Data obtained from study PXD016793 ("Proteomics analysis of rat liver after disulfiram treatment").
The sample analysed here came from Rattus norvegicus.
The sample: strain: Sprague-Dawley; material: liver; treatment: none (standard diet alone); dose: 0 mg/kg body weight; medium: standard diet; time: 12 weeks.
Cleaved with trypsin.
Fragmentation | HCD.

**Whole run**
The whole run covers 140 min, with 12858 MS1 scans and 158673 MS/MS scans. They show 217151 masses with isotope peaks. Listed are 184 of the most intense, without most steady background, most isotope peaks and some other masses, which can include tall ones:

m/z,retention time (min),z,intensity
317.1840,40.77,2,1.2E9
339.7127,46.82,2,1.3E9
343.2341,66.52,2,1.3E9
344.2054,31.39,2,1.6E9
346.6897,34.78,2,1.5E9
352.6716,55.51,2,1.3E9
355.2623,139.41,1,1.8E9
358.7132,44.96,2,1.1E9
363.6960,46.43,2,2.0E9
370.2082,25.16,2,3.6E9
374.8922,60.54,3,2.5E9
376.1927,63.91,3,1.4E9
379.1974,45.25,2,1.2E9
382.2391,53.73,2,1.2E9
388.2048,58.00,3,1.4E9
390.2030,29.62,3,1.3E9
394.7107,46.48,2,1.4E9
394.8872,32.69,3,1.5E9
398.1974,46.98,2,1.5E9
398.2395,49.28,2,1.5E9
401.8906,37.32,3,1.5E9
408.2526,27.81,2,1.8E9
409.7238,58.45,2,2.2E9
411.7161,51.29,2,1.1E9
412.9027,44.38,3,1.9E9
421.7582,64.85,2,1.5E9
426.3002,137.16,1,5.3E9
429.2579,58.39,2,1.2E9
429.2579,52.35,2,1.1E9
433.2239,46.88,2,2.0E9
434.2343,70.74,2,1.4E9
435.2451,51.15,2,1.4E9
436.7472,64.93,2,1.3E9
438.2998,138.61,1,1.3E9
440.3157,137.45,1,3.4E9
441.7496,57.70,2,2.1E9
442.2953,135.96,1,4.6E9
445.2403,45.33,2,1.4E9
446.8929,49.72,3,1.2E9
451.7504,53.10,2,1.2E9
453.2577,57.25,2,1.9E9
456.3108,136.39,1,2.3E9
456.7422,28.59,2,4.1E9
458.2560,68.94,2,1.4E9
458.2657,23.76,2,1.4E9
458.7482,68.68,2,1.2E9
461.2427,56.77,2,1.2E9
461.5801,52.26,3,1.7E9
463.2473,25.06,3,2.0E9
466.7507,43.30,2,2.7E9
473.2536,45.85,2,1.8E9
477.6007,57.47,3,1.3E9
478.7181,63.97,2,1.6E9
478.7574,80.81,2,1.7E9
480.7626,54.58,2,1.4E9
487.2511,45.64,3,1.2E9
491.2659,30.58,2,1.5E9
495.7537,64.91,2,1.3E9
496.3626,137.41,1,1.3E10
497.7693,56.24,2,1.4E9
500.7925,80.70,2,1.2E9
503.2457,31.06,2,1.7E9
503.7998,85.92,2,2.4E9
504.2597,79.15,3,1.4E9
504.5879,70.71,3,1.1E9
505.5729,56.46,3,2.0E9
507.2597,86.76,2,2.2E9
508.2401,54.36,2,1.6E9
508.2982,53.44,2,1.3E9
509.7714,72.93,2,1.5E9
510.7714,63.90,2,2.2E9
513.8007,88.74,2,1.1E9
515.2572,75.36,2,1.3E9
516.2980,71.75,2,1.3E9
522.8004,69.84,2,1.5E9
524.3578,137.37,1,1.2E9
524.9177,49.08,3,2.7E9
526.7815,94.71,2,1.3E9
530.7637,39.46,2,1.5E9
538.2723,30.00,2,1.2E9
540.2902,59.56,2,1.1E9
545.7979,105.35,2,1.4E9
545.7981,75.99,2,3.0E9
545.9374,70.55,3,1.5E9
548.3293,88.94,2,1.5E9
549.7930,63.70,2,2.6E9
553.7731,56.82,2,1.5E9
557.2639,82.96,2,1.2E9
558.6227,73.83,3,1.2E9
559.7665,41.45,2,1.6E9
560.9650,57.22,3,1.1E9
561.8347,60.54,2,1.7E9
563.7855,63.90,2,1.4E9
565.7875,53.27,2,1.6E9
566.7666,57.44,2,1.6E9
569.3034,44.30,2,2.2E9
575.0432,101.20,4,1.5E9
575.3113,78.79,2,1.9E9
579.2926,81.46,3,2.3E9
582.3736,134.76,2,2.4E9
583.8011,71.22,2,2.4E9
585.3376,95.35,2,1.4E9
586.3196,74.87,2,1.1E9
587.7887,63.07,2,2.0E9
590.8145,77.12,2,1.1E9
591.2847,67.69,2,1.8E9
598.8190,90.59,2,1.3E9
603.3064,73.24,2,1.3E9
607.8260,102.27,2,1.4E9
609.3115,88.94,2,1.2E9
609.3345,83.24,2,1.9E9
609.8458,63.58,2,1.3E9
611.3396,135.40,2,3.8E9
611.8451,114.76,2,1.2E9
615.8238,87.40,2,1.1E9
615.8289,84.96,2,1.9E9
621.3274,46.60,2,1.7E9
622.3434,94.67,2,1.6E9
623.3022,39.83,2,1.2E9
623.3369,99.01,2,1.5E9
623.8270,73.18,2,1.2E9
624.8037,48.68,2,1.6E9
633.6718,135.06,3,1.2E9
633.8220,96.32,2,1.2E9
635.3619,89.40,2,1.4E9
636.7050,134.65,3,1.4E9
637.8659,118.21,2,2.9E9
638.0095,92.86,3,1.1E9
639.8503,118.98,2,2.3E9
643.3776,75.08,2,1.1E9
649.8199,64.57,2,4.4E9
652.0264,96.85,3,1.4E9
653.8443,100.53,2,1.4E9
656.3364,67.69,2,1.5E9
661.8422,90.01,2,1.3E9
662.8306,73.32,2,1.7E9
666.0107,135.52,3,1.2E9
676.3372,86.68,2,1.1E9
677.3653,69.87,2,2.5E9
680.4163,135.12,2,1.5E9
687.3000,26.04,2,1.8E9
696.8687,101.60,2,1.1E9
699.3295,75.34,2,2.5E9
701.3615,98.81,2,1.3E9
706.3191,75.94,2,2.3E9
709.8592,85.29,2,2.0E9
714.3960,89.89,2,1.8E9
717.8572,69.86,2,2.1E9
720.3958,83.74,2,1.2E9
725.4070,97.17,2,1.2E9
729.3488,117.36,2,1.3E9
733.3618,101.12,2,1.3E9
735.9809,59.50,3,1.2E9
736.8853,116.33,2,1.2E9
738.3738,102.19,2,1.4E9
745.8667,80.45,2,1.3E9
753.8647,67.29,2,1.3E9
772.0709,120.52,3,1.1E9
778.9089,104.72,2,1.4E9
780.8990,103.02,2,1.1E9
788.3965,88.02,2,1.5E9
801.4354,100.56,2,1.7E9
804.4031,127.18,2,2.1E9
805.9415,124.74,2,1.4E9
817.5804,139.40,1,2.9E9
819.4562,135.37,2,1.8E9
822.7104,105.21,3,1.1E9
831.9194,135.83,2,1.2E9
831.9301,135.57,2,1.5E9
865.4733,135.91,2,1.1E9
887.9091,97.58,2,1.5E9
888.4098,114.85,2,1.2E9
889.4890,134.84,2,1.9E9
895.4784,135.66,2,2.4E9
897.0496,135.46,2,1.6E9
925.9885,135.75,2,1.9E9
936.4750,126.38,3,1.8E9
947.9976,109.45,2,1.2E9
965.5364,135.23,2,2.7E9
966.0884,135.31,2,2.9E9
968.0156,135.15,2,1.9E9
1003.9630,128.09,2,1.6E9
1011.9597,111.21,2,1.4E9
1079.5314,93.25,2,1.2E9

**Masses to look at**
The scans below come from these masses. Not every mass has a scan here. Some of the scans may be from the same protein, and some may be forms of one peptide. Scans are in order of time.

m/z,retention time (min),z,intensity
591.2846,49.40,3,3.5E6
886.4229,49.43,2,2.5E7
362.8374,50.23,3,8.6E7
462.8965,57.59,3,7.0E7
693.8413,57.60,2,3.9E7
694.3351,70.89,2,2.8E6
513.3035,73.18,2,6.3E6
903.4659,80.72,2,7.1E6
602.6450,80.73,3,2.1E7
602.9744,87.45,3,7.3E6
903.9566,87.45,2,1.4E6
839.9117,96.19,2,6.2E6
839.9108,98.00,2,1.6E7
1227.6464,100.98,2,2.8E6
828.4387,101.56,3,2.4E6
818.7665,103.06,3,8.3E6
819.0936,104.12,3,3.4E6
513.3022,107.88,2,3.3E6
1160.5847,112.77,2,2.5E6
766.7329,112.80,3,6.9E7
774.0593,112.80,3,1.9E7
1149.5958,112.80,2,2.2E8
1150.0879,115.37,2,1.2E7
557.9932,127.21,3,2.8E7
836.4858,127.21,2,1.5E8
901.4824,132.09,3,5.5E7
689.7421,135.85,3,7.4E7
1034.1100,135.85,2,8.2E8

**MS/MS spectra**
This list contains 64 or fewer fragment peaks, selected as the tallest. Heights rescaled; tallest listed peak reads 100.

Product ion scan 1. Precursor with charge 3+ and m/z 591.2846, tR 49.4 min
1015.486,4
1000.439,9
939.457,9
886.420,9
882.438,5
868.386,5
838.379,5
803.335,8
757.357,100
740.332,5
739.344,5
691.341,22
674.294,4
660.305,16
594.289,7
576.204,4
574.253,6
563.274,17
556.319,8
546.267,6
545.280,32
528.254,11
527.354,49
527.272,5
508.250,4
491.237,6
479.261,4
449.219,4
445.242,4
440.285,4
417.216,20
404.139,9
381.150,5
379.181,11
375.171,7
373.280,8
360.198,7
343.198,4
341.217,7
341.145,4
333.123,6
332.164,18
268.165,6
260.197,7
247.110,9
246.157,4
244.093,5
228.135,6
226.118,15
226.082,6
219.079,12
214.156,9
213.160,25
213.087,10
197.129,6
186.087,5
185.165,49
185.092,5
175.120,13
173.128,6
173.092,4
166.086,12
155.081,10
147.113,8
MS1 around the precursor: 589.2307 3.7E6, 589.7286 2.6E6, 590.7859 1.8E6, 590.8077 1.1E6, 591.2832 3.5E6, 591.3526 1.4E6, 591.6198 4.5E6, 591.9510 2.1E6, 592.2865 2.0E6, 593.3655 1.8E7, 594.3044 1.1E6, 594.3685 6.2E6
Candidates, best first:
1. LVAGVM[Oxidation]GQNEPDQGGQR | very high
Source protein: 3-hydroxyacyl-CoA dehydrogenase type-2 (Hsd17b10, O70351)
Explained peaks: 175.120 y1 | 185.092 internal-PD-CO | 185.165 a2 | 186.087 internal-GQ | 213.087 internal-PD | 213.160 b2 | 226.082 internal-NE-H2O | 228.135 internal-VAG | 244.093 internal-NE | 247.110 internal-VM[Oxidation] | 333.123 internal-M[Oxidation]GQ | 341.145 internal-NEP | 341.217 b4 | 360.198 y3 | 375.171 internal-AGVM[Oxidation] | 379.181 y7(2+) | 417.216 y4 | 440.285 b5 | 528.254 y5-NH3 | 545.280 y5 | 660.305 y6 | 739.344 y7-H2O | 740.332 y7-NH3 | 757.357 y7 | 868.386 y8-H2O | 886.420 parent(2+) | 1000.439 y9 | 1015.486 b10
Looks chimeric with: ATAVM[Oxidation]PDGQFK, 2+, precursor 590.79. Ions: 147.113 y1 | 173.092 b2 | 343.198 b4 | 479.261 y4 | 594.289 y5 | 691.341 y6 | 838.379 y7

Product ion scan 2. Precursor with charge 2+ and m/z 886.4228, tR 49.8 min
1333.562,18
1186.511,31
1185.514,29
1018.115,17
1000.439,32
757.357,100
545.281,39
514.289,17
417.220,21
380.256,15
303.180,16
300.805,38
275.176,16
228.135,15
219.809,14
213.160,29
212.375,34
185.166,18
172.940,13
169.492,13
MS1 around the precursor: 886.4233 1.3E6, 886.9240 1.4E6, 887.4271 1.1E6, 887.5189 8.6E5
The same neutral mass as scan 1, in a different charge state and at about the same time. Recurring here: that scan's b2, y4, y5, y7 and y9.
Candidates, best first:
1. LVAGVM[Oxidation]GQNEPDQGGQR | high
Source protein: 3-hydroxyacyl-CoA dehydrogenase type-2 (Hsd17b10, O70351)
Explained peaks: 185.166 a2 | 213.160 b2 | 228.135 internal-VAG | 303.180 y2 | 417.220 y4 | 545.281 y5 | 757.357 y7 | 1000.439 y9 | 1185.514 y11 | 1186.511 y11 M+1

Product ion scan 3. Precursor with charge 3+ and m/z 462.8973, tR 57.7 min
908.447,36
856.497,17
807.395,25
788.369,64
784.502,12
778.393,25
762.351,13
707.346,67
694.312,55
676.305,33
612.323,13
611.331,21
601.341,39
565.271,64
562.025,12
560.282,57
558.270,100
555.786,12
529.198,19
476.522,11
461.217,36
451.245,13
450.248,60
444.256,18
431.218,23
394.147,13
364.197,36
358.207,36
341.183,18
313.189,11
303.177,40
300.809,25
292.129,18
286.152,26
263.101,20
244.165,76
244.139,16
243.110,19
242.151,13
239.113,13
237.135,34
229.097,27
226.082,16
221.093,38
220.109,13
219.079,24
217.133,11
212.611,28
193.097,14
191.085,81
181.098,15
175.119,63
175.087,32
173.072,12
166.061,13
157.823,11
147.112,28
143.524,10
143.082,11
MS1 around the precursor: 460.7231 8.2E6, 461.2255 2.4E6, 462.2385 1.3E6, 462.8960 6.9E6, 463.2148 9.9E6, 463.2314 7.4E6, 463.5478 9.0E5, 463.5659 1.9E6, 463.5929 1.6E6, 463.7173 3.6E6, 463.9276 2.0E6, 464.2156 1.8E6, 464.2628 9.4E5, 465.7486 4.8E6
Candidates, best first:
1. NQVHTLEDFQR | very high
Source protein: 3-hydroxyacyl-CoA dehydrogenase type-2 (Hsd17b10, O70351)
Explained peaks: 175.119 y1 | 226.082 b2-NH3 | 243.110 b2 | 286.152 y2-NH3 | 303.177 y2 | 450.248 y3 | 461.217 b4-H2O | 565.271 y4 | 676.305 y5-H2O | 694.312 y5 | 807.395 y6 | 908.447 y7

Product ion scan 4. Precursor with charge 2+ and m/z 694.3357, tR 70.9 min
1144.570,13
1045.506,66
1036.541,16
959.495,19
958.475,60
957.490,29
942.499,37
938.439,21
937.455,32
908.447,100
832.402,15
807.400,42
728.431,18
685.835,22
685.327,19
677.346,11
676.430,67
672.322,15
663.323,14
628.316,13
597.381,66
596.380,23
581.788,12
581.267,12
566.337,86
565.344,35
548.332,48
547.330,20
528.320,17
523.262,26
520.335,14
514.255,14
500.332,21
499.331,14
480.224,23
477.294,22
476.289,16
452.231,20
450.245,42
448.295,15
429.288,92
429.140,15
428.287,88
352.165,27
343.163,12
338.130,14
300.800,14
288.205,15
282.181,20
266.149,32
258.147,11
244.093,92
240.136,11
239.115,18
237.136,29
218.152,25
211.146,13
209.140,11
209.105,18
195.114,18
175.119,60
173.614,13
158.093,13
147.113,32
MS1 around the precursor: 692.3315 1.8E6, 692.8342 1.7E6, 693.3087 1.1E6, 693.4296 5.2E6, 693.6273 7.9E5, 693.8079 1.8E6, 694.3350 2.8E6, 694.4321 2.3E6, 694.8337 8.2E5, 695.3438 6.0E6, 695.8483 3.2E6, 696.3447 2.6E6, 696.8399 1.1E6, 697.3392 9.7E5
Against scan 3, the neutral mass is about 0.99 Da heavier. The peaks in common include that scan's y1, y3, y6 and y7. Shifted by that mass: scan 3's b2 to 244.093.
Candidates, best first:
1. N[Deamidated]QVHTLEDFQR | moderate
2. NQ[Deamidated]VHTLEDFQR | very low
These differ only in where the modification sits.
Source protein: 3-hydroxyacyl-CoA dehydrogenase type-2 (Hsd17b10, O70351)
Explained peaks for the first candidate: 158.093 y1-NH3 | 175.119 y1 | 244.093 b2 | 343.163 b3 | 450.245 y3 | 480.224 b4 | 514.255 y8-H2O(2+) | 523.262 y8(2+) | 581.267 b5 | 628.316 y10-NH3(2+) | 685.327 parent-H2O(2+) | 685.835 parent-H2O(2+) M+1 | 807.400 y6 | 908.447 y7 | 938.439 b8 | 1045.506 y8 | 1144.570 y9

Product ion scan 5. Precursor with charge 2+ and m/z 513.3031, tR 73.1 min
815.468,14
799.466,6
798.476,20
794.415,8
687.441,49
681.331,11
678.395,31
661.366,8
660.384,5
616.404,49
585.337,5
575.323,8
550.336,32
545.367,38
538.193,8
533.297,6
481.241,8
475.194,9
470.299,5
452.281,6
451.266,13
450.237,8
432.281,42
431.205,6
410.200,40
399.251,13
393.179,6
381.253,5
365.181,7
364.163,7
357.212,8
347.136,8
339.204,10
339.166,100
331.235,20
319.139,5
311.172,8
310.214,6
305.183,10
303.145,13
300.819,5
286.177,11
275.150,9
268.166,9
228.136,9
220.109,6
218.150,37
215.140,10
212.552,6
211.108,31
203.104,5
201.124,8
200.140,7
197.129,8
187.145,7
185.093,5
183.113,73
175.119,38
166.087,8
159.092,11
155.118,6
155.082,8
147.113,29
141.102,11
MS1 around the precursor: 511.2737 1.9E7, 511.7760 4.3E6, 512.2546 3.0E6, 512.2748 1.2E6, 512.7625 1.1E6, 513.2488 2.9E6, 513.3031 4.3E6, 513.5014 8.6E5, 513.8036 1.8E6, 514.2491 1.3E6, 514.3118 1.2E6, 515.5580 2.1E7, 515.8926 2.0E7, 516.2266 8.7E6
Candidates, best first:
1. [Glu->pyro-Glu]-EVQAALTLAK | moderate
Source protein: 3-hydroxyacyl-CoA dehydrogenase type-2 (Hsd17b10, O70351), if the peptide is right
Explained peaks: 147.113 y1 | 183.113 a2 | 187.145 internal-LT-CO | 197.129 internal-LT-H2O | 200.140 y2-H2O | 201.124 y2-NH3 | 211.108 b2 | 215.140 internal-LT | 218.150 y2 | 228.136 internal-VQ | 268.166 internal-ALT-H2O | 286.177 internal-ALT | 311.172 a3 | 331.235 y3 | 339.166 b3 | 357.212 internal-AALT | 393.179 b4-NH3 | 399.251 y8-H2O(2+) | 410.200 b4 | 432.281 y4 | 481.241 b5 | 545.367 y5 | 616.404 y6 | 687.441 y7 | 798.476 y8-NH3

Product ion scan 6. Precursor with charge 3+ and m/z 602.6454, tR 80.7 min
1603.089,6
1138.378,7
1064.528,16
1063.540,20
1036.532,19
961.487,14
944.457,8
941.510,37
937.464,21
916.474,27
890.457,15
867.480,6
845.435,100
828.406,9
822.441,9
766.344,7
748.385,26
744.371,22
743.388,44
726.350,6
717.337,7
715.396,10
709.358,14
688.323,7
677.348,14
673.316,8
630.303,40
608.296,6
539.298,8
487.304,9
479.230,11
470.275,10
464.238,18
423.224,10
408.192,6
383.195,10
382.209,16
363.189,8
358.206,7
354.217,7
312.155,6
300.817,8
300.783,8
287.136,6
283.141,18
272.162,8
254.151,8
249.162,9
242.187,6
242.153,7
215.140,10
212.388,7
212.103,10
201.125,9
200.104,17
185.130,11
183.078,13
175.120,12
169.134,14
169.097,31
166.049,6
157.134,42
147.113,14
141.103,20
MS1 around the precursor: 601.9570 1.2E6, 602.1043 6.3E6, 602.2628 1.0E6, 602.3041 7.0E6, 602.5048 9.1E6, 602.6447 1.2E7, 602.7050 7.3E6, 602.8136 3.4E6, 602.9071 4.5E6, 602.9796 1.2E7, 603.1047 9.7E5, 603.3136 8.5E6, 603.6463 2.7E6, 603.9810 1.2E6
Candidates, best first:
1. KLGGNC[Carbamidomethyl]IFAPANVTSEK | very high
Source protein: 3-hydroxyacyl-CoA dehydrogenase type-2 (Hsd17b10, O70351)
Explained peaks: 141.103 b3-H2O(2+) | 147.113 y1 | 201.125 internal-VT | 242.187 b2 | 283.141 internal-PAN | 363.189 y3 | 382.209 internal-PANV | 423.224 y8(2+) | 464.238 y4 | 470.275 b5 | 630.303 b6 | 677.348 y6 | 715.396 a7 | 717.337 y13-NH3(2+) | 743.388 b7 | 748.385 y7 | 828.406 y8-NH3 | 845.435 y8 | 890.457 b8 | 916.474 y9 | 961.487 b9 | 1063.540 y10
Looks chimeric with: APVDITGQFEK, 2+, precursor 602.81. Ions: 169.097 b2 | 383.195 b4 | 822.441 y7 | 937.464 y8 | 1036.532 y9

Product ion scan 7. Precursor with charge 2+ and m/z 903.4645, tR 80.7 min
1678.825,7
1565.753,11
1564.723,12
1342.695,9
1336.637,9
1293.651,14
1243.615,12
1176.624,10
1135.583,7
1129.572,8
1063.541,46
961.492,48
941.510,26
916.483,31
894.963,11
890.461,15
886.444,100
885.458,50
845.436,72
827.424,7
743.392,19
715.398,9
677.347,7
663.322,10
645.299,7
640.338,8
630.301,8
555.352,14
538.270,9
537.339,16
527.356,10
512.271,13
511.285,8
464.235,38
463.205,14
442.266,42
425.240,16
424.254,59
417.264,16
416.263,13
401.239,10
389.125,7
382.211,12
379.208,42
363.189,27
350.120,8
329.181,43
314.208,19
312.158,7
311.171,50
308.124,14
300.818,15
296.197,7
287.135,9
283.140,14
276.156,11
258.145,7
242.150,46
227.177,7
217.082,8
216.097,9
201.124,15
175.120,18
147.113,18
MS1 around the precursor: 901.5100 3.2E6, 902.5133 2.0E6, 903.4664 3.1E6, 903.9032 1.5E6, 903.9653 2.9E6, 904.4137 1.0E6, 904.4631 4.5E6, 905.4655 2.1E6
Same neutral mass as scan 6, in a different charge state and at about the same time. Recurring here: scan 6's b9, y1, y3, y4, y6, y8, y9 and y10.
Candidates, best first:
1. KLGGNC[Carbamidomethyl]IFAPANVTSEK | very high
Source protein: 3-hydroxyacyl-CoA dehydrogenase type-2 (Hsd17b10, O70351)
Explained peaks: 147.113 y1 | 258.145 y2-H2O | 276.156 y2 | 283.140 internal-PAN | 363.189 y3 | 382.211 internal-PANV | 389.125 internal-GGNC[Carbamidomethyl] | 464.235 y4 | 630.301 b6 | 677.347 y6 | 743.392 b7 | 827.424 y8-H2O | 845.436 y8 | 890.461 b8 | 894.963 parent-NH3(2+) | 916.483 y9 | 961.492 b9 | 1063.541 y10 | 1129.572 b11 | 1176.624 y11 | 1243.615 b12 | 1336.637 y12 | 1342.695 b13 | 1564.723 y15

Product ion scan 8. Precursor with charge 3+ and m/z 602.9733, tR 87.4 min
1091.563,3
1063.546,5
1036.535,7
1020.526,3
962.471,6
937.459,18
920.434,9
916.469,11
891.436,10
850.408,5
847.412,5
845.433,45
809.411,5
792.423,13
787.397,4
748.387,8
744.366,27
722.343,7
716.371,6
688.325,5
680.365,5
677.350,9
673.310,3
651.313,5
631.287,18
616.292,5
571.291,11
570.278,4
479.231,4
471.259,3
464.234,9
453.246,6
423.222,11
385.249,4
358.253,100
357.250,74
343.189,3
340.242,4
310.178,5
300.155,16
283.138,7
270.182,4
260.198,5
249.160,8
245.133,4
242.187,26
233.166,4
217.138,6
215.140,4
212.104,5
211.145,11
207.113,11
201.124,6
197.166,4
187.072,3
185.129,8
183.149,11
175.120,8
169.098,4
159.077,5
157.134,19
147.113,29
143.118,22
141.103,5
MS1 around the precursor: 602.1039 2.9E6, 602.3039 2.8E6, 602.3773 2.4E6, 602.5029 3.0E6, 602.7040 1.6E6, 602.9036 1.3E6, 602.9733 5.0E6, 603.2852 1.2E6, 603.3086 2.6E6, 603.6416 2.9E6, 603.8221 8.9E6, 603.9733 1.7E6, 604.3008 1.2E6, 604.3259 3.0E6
Relative to scan 7, the neutral mass is about 0.98 Da heavier. Shared peaks include that scan's y1, y4, y6, y8, y9 and y10. Shifted by that mass: that scan's b6 to 631.287, b7 to 744.366, b8 to 891.436, b9 to 962.471.
Candidates, best first:
1. KLGGN[Deamidated]C[Carbamidomethyl]IFAPANVTSEK | high
Source protein: 3-hydroxyacyl-CoA dehydrogenase type-2 (Hsd17b10, O70351)
Explained peaks: 141.103 b3-H2O(2+) | 147.113 y1 | 242.187 b2 | 283.138 internal-PAN | 423.222 y8(2+) | 453.246 b5-H2O | 464.234 y4 | 471.259 b5 | 631.287 b6 | 677.350 y6 | 716.371 a7 | 744.366 b7 | 748.387 y7 | 845.433 y8 | 891.436 b8 | 916.469 y9 | 962.471 b9 | 1063.546 y10

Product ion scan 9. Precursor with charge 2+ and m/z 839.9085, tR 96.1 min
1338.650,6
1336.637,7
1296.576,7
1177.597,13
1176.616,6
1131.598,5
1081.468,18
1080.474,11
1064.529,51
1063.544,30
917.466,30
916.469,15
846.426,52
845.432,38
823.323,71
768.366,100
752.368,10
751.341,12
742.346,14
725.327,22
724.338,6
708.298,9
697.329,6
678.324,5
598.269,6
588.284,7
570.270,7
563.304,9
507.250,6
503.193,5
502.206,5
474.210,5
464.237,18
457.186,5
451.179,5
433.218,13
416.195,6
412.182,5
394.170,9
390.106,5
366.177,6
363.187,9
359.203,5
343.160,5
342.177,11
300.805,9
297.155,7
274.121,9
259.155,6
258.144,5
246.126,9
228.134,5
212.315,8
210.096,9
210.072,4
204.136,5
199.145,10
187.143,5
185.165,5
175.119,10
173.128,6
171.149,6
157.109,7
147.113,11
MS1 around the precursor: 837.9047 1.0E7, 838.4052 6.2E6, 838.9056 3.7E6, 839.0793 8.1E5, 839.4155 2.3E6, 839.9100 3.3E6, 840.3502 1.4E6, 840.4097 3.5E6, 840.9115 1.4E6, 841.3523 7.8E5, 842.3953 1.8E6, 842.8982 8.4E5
Against scan 6, this peptide measures about 127.11 Da lighter. Recurring here: that scan's y1, y3 and y4.
Candidates, best first:
1. LGGNC[Carbamidomethyl]IFAPAN[Deamidated]VTSEK | low
2. LGGN[Deamidated]C[Carbamidomethyl]IFAPANVTSEK | very low
These differ only in where the modification sits.
Source protein: 3-hydroxyacyl-CoA dehydrogenase type-2 (Hsd17b10, O70351)
Explained peaks for the first candidate: 147.113 y1 | 228.134 b3 | 258.144 y2-H2O | 342.177 b4 | 363.187 y3 | 464.237 y4 | 474.210 a5 | 502.206 b5 | 563.304 y5 | 598.269 b6-NH3 | 678.324 y6 | 846.426 y8 | 917.466 y9 | 1064.529 y10 | 1177.597 y11

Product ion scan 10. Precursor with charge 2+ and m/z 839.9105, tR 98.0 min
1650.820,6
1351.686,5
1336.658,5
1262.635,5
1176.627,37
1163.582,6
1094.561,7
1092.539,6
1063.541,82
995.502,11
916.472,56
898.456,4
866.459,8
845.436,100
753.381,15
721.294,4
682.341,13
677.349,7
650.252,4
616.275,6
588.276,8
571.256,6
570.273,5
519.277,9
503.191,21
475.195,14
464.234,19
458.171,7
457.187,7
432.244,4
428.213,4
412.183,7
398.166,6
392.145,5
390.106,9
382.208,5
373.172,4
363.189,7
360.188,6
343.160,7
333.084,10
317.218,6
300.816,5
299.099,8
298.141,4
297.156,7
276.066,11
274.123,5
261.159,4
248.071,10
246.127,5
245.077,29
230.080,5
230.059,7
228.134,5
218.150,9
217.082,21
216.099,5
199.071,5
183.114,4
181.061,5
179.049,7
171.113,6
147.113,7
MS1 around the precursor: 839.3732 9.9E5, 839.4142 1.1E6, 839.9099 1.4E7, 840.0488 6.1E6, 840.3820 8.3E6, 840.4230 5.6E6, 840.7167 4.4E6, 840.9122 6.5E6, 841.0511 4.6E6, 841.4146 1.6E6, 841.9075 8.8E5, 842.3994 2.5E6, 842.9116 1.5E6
Compared with scan 8, the neutral mass is about 128.09 Da lighter. The peaks in common include that scan's y1, y4, y6, y8, y9 and y10. Shifted by that mass: scan 8's b5 to 343.160 (b4 here), b6 to 503.191 (b5 here), b7 to 616.275 (b6 here).
Candidates, best first:
1. LGGN[Deamidated]C[Carbamidomethyl]IFAPANVTSEK | very high
Source protein: 3-hydroxyacyl-CoA dehydrogenase type-2 (Hsd17b10, O70351)
Explained peaks: 147.113 y1 | 171.113 b2 | 199.071 internal-SE-H2O | 217.082 internal-SE | 228.134 b3 | 246.127 internal-C[Carbamidomethyl]I-CO | 248.071 internal-N[Deamidated]C[Carbamidomethyl]-CO | 261.159 internal-IF | 274.123 internal-C[Carbamidomethyl]I | 276.066 internal-N[Deamidated]C[Carbamidomethyl] | 333.084 internal-GN[Deamidated]C[Carbamidomethyl] | 343.160 b4 | 363.189 y3 | 382.208 internal-PANV | 390.106 internal-GGN[Deamidated]C[Carbamidomethyl] | 464.234 y4 | 475.195 a5 | 503.191 b5 | 616.275 b6 | 677.349 y6 | 845.436 y8 | 898.456 y9-H2O | 916.472 y9 | 1063.541 y10 | 1176.627 y11 | 1336.658 y12

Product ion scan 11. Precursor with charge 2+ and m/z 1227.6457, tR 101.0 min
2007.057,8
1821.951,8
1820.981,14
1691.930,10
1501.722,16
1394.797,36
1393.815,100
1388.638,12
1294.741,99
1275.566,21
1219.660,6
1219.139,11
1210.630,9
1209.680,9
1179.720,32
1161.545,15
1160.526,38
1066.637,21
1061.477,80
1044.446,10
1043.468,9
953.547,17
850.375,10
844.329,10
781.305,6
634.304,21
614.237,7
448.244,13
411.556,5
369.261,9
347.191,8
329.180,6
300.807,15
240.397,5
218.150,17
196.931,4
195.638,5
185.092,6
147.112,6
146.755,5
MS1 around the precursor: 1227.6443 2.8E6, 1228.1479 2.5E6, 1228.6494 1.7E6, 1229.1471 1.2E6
Candidates, best first:
1. RLVGQGATAVLLDVPNSEGETEAK | very high
Source protein: 3-hydroxyacyl-CoA dehydrogenase type-2 (Hsd17b10, O70351)
Explained peaks: 147.112 y1 | 218.150 y2 | 329.180 y3-H2O | 347.191 y3 | 369.261 b3 | 448.244 y4 | 614.237 internal-PNSEGE | 634.304 y6 | 850.375 y8 | 953.547 b10 | 1043.468 y10-H2O | 1044.446 y10-NH3 | 1061.477 y10 | 1066.637 b11 | 1160.526 y11 | 1179.720 b12 | 1219.139 parent-NH3(2+) | 1275.566 y12 | 1294.741 b13 | 1388.638 y13 | 1393.815 b14 | 1501.722 y14 | 1691.930 b17 | 1820.981 b18 | 2007.057 b20

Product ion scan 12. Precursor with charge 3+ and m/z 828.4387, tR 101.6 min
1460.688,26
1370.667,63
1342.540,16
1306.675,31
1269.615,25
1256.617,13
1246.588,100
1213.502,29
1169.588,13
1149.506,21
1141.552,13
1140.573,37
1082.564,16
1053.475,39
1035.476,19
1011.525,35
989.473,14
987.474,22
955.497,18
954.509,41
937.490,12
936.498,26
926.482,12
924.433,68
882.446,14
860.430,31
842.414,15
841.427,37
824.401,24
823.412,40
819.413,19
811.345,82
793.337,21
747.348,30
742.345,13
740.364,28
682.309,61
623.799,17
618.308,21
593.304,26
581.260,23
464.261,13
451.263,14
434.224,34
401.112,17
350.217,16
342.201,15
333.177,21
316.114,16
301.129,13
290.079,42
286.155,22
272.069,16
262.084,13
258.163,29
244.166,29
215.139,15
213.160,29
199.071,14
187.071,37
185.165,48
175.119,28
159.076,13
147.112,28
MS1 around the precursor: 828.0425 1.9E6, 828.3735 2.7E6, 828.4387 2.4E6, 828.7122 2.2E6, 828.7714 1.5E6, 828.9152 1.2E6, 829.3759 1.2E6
Candidates, best first:
1. LVGQGATAVLLDVPNSEGETEAK[Carbamidomethyl]K | very low
Source protein: 3-hydroxyacyl-CoA dehydrogenase type-2 (Hsd17b10, O70351), if the peptide is right
Explained peaks: 147.112 y1 | 185.165 a2 | 213.160 b2 | 623.799 y11(2+) | 819.413 y7 | 1246.588 y11 | 1460.688 y13

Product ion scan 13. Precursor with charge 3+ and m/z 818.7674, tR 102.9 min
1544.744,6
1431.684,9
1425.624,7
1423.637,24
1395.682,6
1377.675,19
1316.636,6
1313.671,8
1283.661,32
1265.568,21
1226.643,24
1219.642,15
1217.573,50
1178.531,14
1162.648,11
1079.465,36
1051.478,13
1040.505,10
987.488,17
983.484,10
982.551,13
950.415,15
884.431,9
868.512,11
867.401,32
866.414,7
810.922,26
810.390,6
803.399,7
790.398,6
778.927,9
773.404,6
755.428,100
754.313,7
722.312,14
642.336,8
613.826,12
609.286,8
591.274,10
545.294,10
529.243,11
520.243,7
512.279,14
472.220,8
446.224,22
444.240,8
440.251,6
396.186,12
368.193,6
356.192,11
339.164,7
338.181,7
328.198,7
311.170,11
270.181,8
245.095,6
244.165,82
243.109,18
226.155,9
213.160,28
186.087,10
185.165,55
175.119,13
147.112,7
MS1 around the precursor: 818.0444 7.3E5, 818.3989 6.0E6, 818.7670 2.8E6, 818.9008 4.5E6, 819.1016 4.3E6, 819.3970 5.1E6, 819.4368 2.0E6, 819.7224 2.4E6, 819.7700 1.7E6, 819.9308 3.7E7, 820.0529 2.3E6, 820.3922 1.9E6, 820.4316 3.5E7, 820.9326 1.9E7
Candidates, best first:
1. LVGQGATAVLLDVPNSEGET[Formyl]EAKK | very low
Source protein: 3-hydroxyacyl-CoA dehydrogenase type-2 (Hsd17b10, O70351), if the peptide is right
Explained peaks: 147.112 y1 | 185.165 a2 | 213.160 b2 | 270.181 b3 | 609.286 y11(2+) | 790.398 y7 | 1217.573 y11 | 1316.636 y12 | 1431.684 y13 | 1544.744 y14

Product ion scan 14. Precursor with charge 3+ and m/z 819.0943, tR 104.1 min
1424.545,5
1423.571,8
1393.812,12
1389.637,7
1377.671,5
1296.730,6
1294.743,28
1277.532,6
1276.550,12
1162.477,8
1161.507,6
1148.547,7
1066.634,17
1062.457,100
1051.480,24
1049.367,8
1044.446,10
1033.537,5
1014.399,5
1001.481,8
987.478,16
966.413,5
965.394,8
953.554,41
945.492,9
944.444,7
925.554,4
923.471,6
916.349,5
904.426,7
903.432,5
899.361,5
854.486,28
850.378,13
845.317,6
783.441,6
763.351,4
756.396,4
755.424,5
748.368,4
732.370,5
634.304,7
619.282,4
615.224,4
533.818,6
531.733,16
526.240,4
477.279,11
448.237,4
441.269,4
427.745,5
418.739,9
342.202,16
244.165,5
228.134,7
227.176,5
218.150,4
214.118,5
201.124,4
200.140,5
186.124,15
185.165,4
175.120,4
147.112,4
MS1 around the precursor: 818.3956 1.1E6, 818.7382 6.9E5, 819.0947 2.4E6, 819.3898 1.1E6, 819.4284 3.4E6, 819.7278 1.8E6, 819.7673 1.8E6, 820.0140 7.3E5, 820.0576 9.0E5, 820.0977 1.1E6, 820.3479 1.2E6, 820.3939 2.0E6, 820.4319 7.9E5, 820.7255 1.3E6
Relative to scan 11, the neutral mass is about 0.98 Da heavier. Shared peaks include scan 11's b11, b13, b14, y1, y2, y4, y6 and y8. Moved by the same mass: that scan's y10 to 1062.457, y12 to 1276.550, y13 to 1389.637.
Candidates, best first:
1. RLVGQGATAVLLDVPN[Deamidated]SEGETEAK | very high
Source protein: 3-hydroxyacyl-CoA dehydrogenase type-2 (Hsd17b10, O70351)
Explained peaks: 147.112 y1 | 200.140 y2-H2O | 201.124 y2-NH3 | 218.150 y2 | 227.176 internal-LL | 342.202 internal-LLD | 418.739 b9-H2O(2+) | 427.745 b9(2+) | 441.269 internal-VLLD | 448.237 y4 | 477.279 b10(2+) | 531.733 y10(2+) | 533.818 b11(2+) | 615.224 internal-PN[Deamidated]SEGE | 634.304 y6 | 763.351 y7 | 783.441 b8 | 850.378 y8 | 854.486 b9 | 925.554 a10 | 953.554 b10 | 965.394 y9 | 1044.446 y10-H2O | 1062.457 y10 | 1066.634 b11 | 1276.550 y12 | 1294.743 b13 | 1389.637 y13 | 1393.812 b14

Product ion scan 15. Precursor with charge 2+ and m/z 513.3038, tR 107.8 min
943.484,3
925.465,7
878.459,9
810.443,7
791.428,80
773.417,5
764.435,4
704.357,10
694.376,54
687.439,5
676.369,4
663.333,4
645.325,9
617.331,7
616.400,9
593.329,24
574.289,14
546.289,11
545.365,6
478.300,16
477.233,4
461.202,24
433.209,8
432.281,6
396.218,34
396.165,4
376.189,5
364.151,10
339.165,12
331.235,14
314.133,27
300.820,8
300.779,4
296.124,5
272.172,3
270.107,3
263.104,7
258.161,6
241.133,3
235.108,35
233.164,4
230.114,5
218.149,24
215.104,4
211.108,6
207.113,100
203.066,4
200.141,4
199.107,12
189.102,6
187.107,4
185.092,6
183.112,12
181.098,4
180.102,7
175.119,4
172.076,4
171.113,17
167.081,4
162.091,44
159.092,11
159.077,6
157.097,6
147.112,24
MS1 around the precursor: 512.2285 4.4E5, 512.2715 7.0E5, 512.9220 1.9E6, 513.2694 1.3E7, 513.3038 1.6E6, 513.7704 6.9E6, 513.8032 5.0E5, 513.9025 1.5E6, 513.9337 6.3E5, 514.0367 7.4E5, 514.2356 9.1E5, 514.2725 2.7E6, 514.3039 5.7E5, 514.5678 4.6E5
Candidates, best first:
1. [Glu->pyro-Glu]-EVQAALTLAK | moderate
Source protein: 3-hydroxyacyl-CoA dehydrogenase type-2 (Hsd17b10, O70351), if the peptide is right
Explained peaks: 147.112 y1 | 183.112 a2 | 200.141 y2-H2O | 211.108 b2 | 218.149 y2 | 331.235 y3 | 339.165 b3 | 432.281 y4 | 545.365 y5 | 616.400 y6 | 687.439 y7 | 791.428 b8-NH3

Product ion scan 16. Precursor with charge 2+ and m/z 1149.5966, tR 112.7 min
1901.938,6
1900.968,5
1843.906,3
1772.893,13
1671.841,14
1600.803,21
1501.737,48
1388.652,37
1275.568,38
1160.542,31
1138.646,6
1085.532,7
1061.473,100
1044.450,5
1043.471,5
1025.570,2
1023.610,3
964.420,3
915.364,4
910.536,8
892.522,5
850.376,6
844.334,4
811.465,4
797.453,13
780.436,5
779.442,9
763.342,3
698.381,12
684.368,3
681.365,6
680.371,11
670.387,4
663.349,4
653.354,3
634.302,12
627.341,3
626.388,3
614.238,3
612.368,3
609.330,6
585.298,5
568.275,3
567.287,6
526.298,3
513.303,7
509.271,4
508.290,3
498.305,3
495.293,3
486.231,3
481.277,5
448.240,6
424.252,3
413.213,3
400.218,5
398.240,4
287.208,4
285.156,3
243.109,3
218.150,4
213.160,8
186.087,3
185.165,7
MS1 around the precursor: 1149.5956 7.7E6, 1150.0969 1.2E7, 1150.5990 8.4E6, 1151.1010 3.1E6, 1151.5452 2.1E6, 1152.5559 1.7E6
Against scan 11, this peptide measures about 156.10 Da lighter. Recurring here: scan 11's y4, y6, y8, y10, y11, y12, y13 and y14. Shifted by that mass: that scan's b3 to 213.160 (b2 here), b10 to 797.453 (b9 here), b11 to 910.536 (b10 here), b12 to 1023.610 (b11 here), b13 to 1138.646 (b12 here).
Candidates, best first:
1. LVGQGATAVLLDVPNSEGETEAK | very high
Source protein: 3-hydroxyacyl-CoA dehydrogenase type-2 (Hsd17b10, O70351)
Explained peaks: 185.165 a2 | 186.087 internal-GQ | 213.160 b2 | 218.150 y2 | 243.109 internal-GQG | 285.156 internal-VGQ | 398.240 b4 | 448.240 y4 | 498.305 a6 | 508.290 b6-H2O | 509.271 b6-NH3 | 526.298 b6 | 609.330 b7-H2O | 614.238 internal-PNSEGE | 627.341 b7 | 634.302 y6 | 670.387 a8 | 680.371 b8-H2O | 698.381 b8 | 763.342 y7 | 779.442 b9-H2O | 797.453 b9 | 850.376 y8 | 892.522 b10-H2O | 910.536 b10 | 964.420 y9 | 1023.610 b11 | 1043.471 y10-H2O | 1044.450 y10-NH3 | 1061.473 y10 | 1138.646 b12 | 1160.542 y11 | 1275.568 y12 | 1388.652 y13 | 1501.737 y14 | 1600.803 y15 | 1671.841 y16 | 1772.893 y17

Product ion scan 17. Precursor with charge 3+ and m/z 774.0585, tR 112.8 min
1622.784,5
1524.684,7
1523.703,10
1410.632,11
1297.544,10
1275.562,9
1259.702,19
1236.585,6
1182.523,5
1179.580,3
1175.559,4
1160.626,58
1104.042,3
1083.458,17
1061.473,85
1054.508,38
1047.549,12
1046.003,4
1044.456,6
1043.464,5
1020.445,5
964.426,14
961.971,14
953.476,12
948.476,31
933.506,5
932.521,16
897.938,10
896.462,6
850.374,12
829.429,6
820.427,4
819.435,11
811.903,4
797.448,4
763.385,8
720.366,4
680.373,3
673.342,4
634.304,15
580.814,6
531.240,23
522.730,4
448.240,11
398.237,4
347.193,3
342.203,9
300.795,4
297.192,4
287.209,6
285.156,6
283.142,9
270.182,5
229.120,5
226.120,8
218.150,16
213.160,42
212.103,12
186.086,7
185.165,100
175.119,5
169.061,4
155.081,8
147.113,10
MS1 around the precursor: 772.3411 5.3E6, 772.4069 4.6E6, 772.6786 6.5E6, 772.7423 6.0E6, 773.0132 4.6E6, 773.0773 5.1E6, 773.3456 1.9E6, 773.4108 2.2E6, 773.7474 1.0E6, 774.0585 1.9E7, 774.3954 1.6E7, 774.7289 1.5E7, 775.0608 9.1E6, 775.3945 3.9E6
Compared with scan 16, this peptide measures about 21.98 Da heavier. Recurring here: that scan's b4, b9, y2, y4, y6, y8, y9 and y10. Shifted by that mass: scan 16's b12 to 1160.626, y12 to 1297.544, y13 to 1410.632, y14 to 1523.703, y15 to 1622.784.
Candidates, best first:
1. LVGQGATAVLLDVPNSEGETEAK with a sodium ion in place of a proton (+21.982 Da) (unlocalised) | high
Source protein: 3-hydroxyacyl-CoA dehydrogenase type-2 (Hsd17b10, O70351)
Explained peaks: 147.113 y1 | 185.165 a2 | 186.086 internal-GQ | 212.103 internal-PN | 213.160 b2 | 218.150 y2 | 270.182 b3 | 285.156 internal-VGQ | 347.193 y3 | 398.237 b4 | 448.240 y4 | 522.730 y10-NH3(2+) | 531.240 y10(2+) | 634.304 y6 | 680.373 b8-H2O | 797.448 b9 | 811.903 y15(2+) | 850.374 y8 | 897.938 y17(2+) | 961.971 y19(2+) | 964.426 y9 | 1043.464 y10-H2O | 1044.456 y10-NH3 | 1046.003 y21-NH3(2+) | 1054.508 y21(2+) | 1061.473 y10 | 1104.042 y22(2+) | 1160.626 b12 | 1259.702 b13 | 1297.544 y12 | 1410.632 y13 | 1523.703 y14 | 1622.784 y15

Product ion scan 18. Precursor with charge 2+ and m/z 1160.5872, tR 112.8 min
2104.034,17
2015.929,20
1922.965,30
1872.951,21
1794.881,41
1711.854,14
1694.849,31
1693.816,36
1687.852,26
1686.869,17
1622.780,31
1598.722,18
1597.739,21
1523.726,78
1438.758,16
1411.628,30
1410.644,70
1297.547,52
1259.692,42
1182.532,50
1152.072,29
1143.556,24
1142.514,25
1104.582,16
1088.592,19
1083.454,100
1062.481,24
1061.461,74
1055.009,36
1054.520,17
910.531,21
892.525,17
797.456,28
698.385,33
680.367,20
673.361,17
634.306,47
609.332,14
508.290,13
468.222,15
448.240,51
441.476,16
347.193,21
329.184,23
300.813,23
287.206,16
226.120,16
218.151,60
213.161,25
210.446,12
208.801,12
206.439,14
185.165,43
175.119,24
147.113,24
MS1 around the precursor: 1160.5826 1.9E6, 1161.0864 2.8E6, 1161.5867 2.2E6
Same neutral mass as scan 17, in a different charge state and at about the same time. A modification may sit on another residue here, which would move the fragments between the two sites. The peaks in common include scan 17's y3, y4, y6, y12, y13, y14, y15 and y21(2+).
Candidates, best first:
1. LVGQGATAVLLDVPNSEGETEAK + a sodium ion in place of a proton (+21.982 Da) (site open) | high
Source protein: 3-hydroxyacyl-CoA dehydrogenase type-2 (Hsd17b10, O70351)
Explained peaks: 147.113 y1 | 185.165 a2 | 213.161 b2 | 218.151 y2 | 329.184 y3-H2O | 347.193 y3 | 448.240 y4 | 508.290 b6-H2O | 609.332 b7-H2O | 634.306 y6 | 680.367 b8-H2O | 698.385 b8 | 797.456 b9 | 892.525 b10-H2O | 910.531 b10 | 1054.520 y21(2+) | 1083.454 y10 | 1152.072 parent-NH3(2+) | 1182.532 y11 | 1297.547 y12 | 1410.644 y13 | 1523.726 y14 | 1622.780 y15 | 1686.869 b17 | 1693.816 y16 | 1794.881 y17 | 1872.951 b19 | 1922.965 y19

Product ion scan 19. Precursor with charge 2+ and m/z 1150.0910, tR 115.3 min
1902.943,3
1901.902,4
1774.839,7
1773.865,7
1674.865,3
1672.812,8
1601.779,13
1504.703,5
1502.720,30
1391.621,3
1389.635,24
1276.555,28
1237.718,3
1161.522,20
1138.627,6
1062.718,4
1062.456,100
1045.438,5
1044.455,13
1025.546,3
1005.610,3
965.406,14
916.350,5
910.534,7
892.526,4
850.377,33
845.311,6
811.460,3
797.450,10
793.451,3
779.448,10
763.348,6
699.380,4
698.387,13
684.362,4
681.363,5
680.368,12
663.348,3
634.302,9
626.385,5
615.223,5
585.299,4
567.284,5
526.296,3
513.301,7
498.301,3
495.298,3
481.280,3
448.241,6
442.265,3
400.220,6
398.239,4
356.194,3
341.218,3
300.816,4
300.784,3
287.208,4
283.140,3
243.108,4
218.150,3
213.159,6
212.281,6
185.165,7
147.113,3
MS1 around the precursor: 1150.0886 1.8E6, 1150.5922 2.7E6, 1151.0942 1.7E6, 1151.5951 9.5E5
Compared with scan 16, the neutral mass is about 0.99 Da heavier. Shared peaks include scan 16's b8, b9, b10, y2, y4, y6, y7 and y8. Moved by the same mass: that scan's y9 to 965.406, y10 to 1062.456, y11 to 1161.522, y12 to 1276.555, y13 to 1389.635.
Candidates, best first:
1. LVGQGATAVLLDVPN[Deamidated]SEGETEAK | very high
Source protein: 3-hydroxyacyl-CoA dehydrogenase type-2 (Hsd17b10, O70351)
Explained peaks: 147.113 y1 | 185.165 a2 | 213.159 b2 | 218.150 y2 | 243.108 internal-GQG | 398.239 b4 | 448.241 y4 | 498.301 a6 | 526.296 b6 | 615.223 internal-PN[Deamidated]SEGE | 634.302 y6 | 680.368 b8-H2O | 681.363 b8-NH3 | 698.387 b8 | 763.348 y7 | 779.448 b9-H2O | 797.450 b9 | 850.377 y8 | 892.526 b10-H2O | 910.534 b10 | 965.406 y9 | 1005.610 b11-H2O | 1044.455 y10-H2O | 1045.438 y10-NH3 | 1062.456 y10 | 1161.522 y11 | 1237.718 b13 | 1276.555 y12 | 1389.635 y13 | 1502.720 y14 | 1601.779 y15 | 1672.812 y16 | 1773.865 y17

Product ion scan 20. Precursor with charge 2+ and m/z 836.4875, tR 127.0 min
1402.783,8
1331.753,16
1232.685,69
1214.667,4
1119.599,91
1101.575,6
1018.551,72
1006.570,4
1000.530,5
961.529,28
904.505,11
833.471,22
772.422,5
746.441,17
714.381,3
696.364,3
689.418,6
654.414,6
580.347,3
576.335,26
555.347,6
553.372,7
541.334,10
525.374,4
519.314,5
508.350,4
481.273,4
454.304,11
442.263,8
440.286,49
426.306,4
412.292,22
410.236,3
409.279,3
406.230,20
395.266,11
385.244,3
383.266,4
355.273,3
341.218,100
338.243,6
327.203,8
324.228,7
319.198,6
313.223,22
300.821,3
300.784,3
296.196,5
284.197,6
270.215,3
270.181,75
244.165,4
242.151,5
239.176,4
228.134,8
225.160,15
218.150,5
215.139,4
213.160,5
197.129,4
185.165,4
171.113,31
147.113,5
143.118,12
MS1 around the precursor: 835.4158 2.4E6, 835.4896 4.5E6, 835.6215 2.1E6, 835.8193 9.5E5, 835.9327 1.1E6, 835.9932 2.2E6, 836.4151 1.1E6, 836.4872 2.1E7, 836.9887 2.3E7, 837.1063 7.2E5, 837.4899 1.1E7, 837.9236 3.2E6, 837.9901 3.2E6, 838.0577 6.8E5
Candidates, best first:
1. GLVAVITGGASGLGLSTAK | very high
Source protein: 3-hydroxyacyl-CoA dehydrogenase type-2 (Hsd17b10, O70351)
Explained peaks: 143.118 a2 | 147.113 y1 | 171.113 b2 | 185.165 internal-LV-CO | 197.129 internal-IT-H2O | 213.160 internal-LV | 215.139 internal-IT | 218.150 y2 | 228.134 internal-GLG | 270.181 b3 | 284.197 internal-LVA | 313.223 a4 | 319.198 y3 | 341.218 b4 | 383.266 internal-LVAV | 385.244 internal-AVIT | 406.230 y4 | 412.292 a5 | 440.286 b5 | 481.273 y11(2+) | 519.314 y5 | 525.374 a6 | 553.372 b6 | 576.335 y6 | 654.414 b7 | 689.418 y7 | 746.441 y8 | 833.471 y9 | 904.505 y10 | 961.529 y11 | 1018.551 y12 | 1119.599 y13 | 1214.667 y14-H2O | 1232.685 y14 | 1331.753 y15 | 1402.783 y16

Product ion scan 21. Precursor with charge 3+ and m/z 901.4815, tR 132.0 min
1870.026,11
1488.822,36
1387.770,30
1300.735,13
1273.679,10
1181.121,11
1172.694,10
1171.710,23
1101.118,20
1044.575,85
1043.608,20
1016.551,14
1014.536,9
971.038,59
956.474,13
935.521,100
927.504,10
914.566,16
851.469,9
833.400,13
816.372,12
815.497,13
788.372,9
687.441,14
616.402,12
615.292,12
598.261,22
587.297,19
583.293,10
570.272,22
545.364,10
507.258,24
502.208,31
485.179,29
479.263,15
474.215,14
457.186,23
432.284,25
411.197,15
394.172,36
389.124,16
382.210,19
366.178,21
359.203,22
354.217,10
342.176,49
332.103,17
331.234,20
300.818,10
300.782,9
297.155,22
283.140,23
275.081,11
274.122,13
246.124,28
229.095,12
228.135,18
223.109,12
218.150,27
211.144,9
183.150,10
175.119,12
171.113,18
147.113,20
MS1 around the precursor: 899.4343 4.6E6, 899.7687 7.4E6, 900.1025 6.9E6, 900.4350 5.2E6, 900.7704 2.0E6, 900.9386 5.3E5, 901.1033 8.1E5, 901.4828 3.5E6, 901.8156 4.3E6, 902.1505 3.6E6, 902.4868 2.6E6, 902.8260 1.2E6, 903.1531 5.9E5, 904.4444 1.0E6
Compared with scan 10, the neutral mass is about 1023.62 Da heavier. Shared peaks include that scan's b2, b3 and y1.
Candidates, best first:
1. LGGNC[Carbamidomethyl]IFAPANVTSEKEVQAALTLAK | very high
Source protein: 3-hydroxyacyl-CoA dehydrogenase type-2 (Hsd17b10, O70351)
Explained peaks: 147.113 y1 | 171.113 b2 | 218.150 y2 | 228.135 b3 | 229.095 internal-GGN | 274.122 internal-C[Carbamidomethyl]I | 275.081 internal-NC[Carbamidomethyl] | 283.140 internal-PAN | 331.234 y3 | 332.103 internal-GNC[Carbamidomethyl] | 342.176 b4 | 382.210 internal-PANV | 389.124 internal-GGNC[Carbamidomethyl] | 432.284 y4 | 474.215 a5 | 485.179 b5-NH3 | 502.208 b5 | 545.364 y5 | 587.297 a6 | 598.261 b6-NH3 | 615.292 b6 | 616.402 y6 | 687.441 y7 | 815.497 y8 | 816.372 b8-NH3 | 833.400 b8 | 851.469 y16(2+) | 914.566 y9 | 935.521 y18(2+) | 971.038 y19(2+) | 1043.608 y10 | 1044.575 y20(2+) | 1101.118 y21(2+) | 1171.710 y11 | 1181.121 y22(2+) | 1300.735 y12 | 1387.770 y13 | 1488.822 y14 | 1870.026 y18

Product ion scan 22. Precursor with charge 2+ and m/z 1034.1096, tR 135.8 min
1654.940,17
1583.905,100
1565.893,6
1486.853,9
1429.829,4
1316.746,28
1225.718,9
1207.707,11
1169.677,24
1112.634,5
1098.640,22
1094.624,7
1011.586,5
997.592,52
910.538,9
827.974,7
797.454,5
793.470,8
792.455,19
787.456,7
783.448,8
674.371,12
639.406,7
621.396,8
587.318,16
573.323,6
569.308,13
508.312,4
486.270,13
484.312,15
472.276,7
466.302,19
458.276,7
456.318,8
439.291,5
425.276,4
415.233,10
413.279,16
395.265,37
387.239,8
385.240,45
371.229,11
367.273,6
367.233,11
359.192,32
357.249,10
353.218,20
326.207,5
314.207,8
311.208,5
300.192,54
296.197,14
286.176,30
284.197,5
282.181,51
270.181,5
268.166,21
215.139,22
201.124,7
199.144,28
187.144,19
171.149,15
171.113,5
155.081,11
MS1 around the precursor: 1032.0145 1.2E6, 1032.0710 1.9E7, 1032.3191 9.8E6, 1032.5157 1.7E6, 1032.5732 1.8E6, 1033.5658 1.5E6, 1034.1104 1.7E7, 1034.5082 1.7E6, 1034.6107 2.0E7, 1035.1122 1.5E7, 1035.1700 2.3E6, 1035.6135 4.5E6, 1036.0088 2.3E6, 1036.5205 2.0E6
Candidates, best first:
1. VVTIAPGLFATPLLTTLPDK | very high
Source protein: 3-hydroxyacyl-CoA dehydrogenase type-2 (Hsd17b10, O70351)
Explained peaks: 155.081 internal-PG | 171.113 internal-GL | 171.149 a2 | 187.144 internal-TI-CO | 199.144 b2 | 201.124 internal-VT | 215.139 internal-TI | 268.166 internal-PGL | 282.181 b3-H2O | 286.176 internal-TIA | 296.197 internal-VTI-H2O | 300.192 b3 | 314.207 internal-VTI | 359.192 y3 | 395.265 b4-H2O | 413.279 b4 | 415.233 internal-PGLF | 425.276 internal-TPLL | 456.318 a5 | 466.302 b5-H2O | 472.276 y4 | 484.312 b5 | 486.270 internal-PGLFA | 573.323 y5 | 587.318 internal-PGLFAT | 639.406 internal-PLLTTL | 674.371 y6 | 783.448 y15-H2O(2+) | 787.456 y7 | 792.455 y15(2+) | 827.974 y16(2+) | 997.592 y9 | 1098.640 y10 | 1169.677 y11 | 1316.746 y12 | 1429.829 y13 | 1486.853 y14 | 1565.893 y15-H2O | 1583.905 y15 | 1654.940 y16

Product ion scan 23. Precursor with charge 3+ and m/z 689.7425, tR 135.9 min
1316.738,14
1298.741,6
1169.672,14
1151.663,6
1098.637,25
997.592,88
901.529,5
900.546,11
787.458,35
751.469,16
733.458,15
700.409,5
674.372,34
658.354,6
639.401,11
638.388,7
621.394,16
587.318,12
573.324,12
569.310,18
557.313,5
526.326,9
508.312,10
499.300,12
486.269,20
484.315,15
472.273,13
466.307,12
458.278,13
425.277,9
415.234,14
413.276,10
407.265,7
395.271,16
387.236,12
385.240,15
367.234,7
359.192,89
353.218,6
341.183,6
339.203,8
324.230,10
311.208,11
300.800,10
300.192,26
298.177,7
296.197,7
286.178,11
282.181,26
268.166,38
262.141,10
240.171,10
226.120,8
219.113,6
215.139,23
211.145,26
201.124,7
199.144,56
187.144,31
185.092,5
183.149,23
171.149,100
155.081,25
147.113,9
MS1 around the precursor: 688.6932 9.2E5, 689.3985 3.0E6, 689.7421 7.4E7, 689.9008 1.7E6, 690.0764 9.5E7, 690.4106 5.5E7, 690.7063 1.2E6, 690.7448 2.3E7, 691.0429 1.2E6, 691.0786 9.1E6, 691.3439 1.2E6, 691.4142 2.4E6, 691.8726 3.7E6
The same neutral mass as scan 22, in a different charge state and at about the same time. The peaks in common include scan 22's y4, y5, y6, y7, y9, y10, y11 and y12.
Candidates, best first:
1. VVTIAPGLFATPLLTTLPDK | very high
Source protein: 3-hydroxyacyl-CoA dehydrogenase type-2 (Hsd17b10, O70351)
Explained peaks: 147.113 y1 | 155.081 internal-PG | 171.149 a2 | 183.149 internal-PL-CO | 187.144 internal-TI-CO | 199.144 b2 | 201.124 internal-VT | 211.145 internal-PL | 215.139 internal-TI | 219.113 internal-FA | 226.120 internal-APG | 262.141 y2 | 268.166 internal-PGL | 282.181 b3-H2O | 286.178 internal-TIA | 300.192 b3 | 324.230 internal-PLL | 339.203 internal-IAPG | 341.183 y3-H2O | 359.192 y3 | 395.271 b4-H2O | 413.276 b4 | 415.234 internal-PGLF | 425.277 internal-TPLL | 466.307 b5-H2O | 472.273 y4 | 484.315 b5 | 486.269 internal-PGLFA | 499.300 y9(2+) | 526.326 internal-PLLTT | 573.324 y5 | 587.318 internal-PGLFAT | 638.388 b7 | 674.372 y6 | 733.458 b8-H2O | 751.469 b8 | 787.458 y7 | 900.546 y8 | 997.592 y9 | 1098.637 y10 | 1151.663 y11-H2O | 1169.672 y11 | 1298.741 y12-H2O | 1316.738 y12

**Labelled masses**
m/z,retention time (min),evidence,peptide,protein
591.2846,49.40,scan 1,LVAGVM[Oxidation]GQNEPDQGGQR,Hsd17b10
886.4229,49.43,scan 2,LVAGVM[Oxidation]GQNEPDQGGQR,Hsd17b10
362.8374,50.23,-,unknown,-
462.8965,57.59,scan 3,NQVHTLEDFQR,Hsd17b10
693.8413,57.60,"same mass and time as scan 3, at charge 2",NQVHTLEDFQR,Hsd17b10
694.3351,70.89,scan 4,N[Deamidated]QVHTLEDFQR (site uncertain),Hsd17b10
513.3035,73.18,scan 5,[Glu->pyro-Glu]-EVQAALTLAK (uncertain),"Hsd17b10, if the peptide is right"
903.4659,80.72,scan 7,KLGGNC[Carbamidomethyl]IFAPANVTSEK,Hsd17b10
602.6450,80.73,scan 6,KLGGNC[Carbamidomethyl]IFAPANVTSEK,Hsd17b10
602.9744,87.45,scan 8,KLGGN[Deamidated]C[Carbamidomethyl]IFAPANVTSEK,Hsd17b10
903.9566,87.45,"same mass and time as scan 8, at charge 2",KLGGN[Deamidated]C[Carbamidomethyl]IFAPANVTSEK,Hsd17b10
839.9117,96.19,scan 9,LGGNC[Carbamidomethyl]IFAPAN[Deamidated]VTSEK (site uncertain),Hsd17b10
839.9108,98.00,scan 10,LGGN[Deamidated]C[Carbamidomethyl]IFAPANVTSEK,Hsd17b10
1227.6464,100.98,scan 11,RLVGQGATAVLLDVPNSEGETEAK,Hsd17b10
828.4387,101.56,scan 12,LVGQGATAVLLDVPNSEGETEAK[Carbamidomethyl]K (only a guess),"Hsd17b10, if the peptide is right"
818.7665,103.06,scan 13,LVGQGATAVLLDVPNSEGET[Formyl]EAKK (only a guess),"Hsd17b10, if the peptide is right"
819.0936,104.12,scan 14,RLVGQGATAVLLDVPN[Deamidated]SEGETEAK,Hsd17b10
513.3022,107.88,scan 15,[Glu->pyro-Glu]-EVQAALTLAK (uncertain),"Hsd17b10, if the peptide is right"
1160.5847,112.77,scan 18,"LVGQGATAVLLDVPNSEGETEAK and a sodium ion in place of a proton (+21.982 Da), position not fixed by the fragments",Hsd17b10
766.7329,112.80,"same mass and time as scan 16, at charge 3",LVGQGATAVLLDVPNSEGETEAK,Hsd17b10
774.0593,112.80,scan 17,"LVGQGATAVLLDVPNSEGETEAK and a sodium ion in place of a proton (+21.982 Da), position not fixed by the fragments",Hsd17b10
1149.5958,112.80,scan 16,LVGQGATAVLLDVPNSEGETEAK,Hsd17b10
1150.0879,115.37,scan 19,LVGQGATAVLLDVPN[Deamidated]SEGETEAK,Hsd17b10
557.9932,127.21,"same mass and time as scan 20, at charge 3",GLVAVITGGASGLGLSTAK,Hsd17b10
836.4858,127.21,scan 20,GLVAVITGGASGLGLSTAK,Hsd17b10
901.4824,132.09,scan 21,LGGNC[Carbamidomethyl]IFAPANVTSEKEVQAALTLAK,Hsd17b10
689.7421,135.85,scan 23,VVTIAPGLFATPLLTTLPDK,Hsd17b10
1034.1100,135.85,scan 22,VVTIAPGLFATPLLTTLPDK,Hsd17b10

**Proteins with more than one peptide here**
- Scans 1, 2, 3, 4, 6, 7, 8, 9, 10, 11, 14, 16, 17, 18, 19, 20, 21, 22 and 23: 9 peptides of 3-hydroxyacyl-CoA dehydrogenase type-2 (Hsd17b10, O70351). These scans cover residues 10-79, 106-116, 131-147 and 193-212 of its 261 residues. Scans 5, 12, 13 and 15 may belong here too.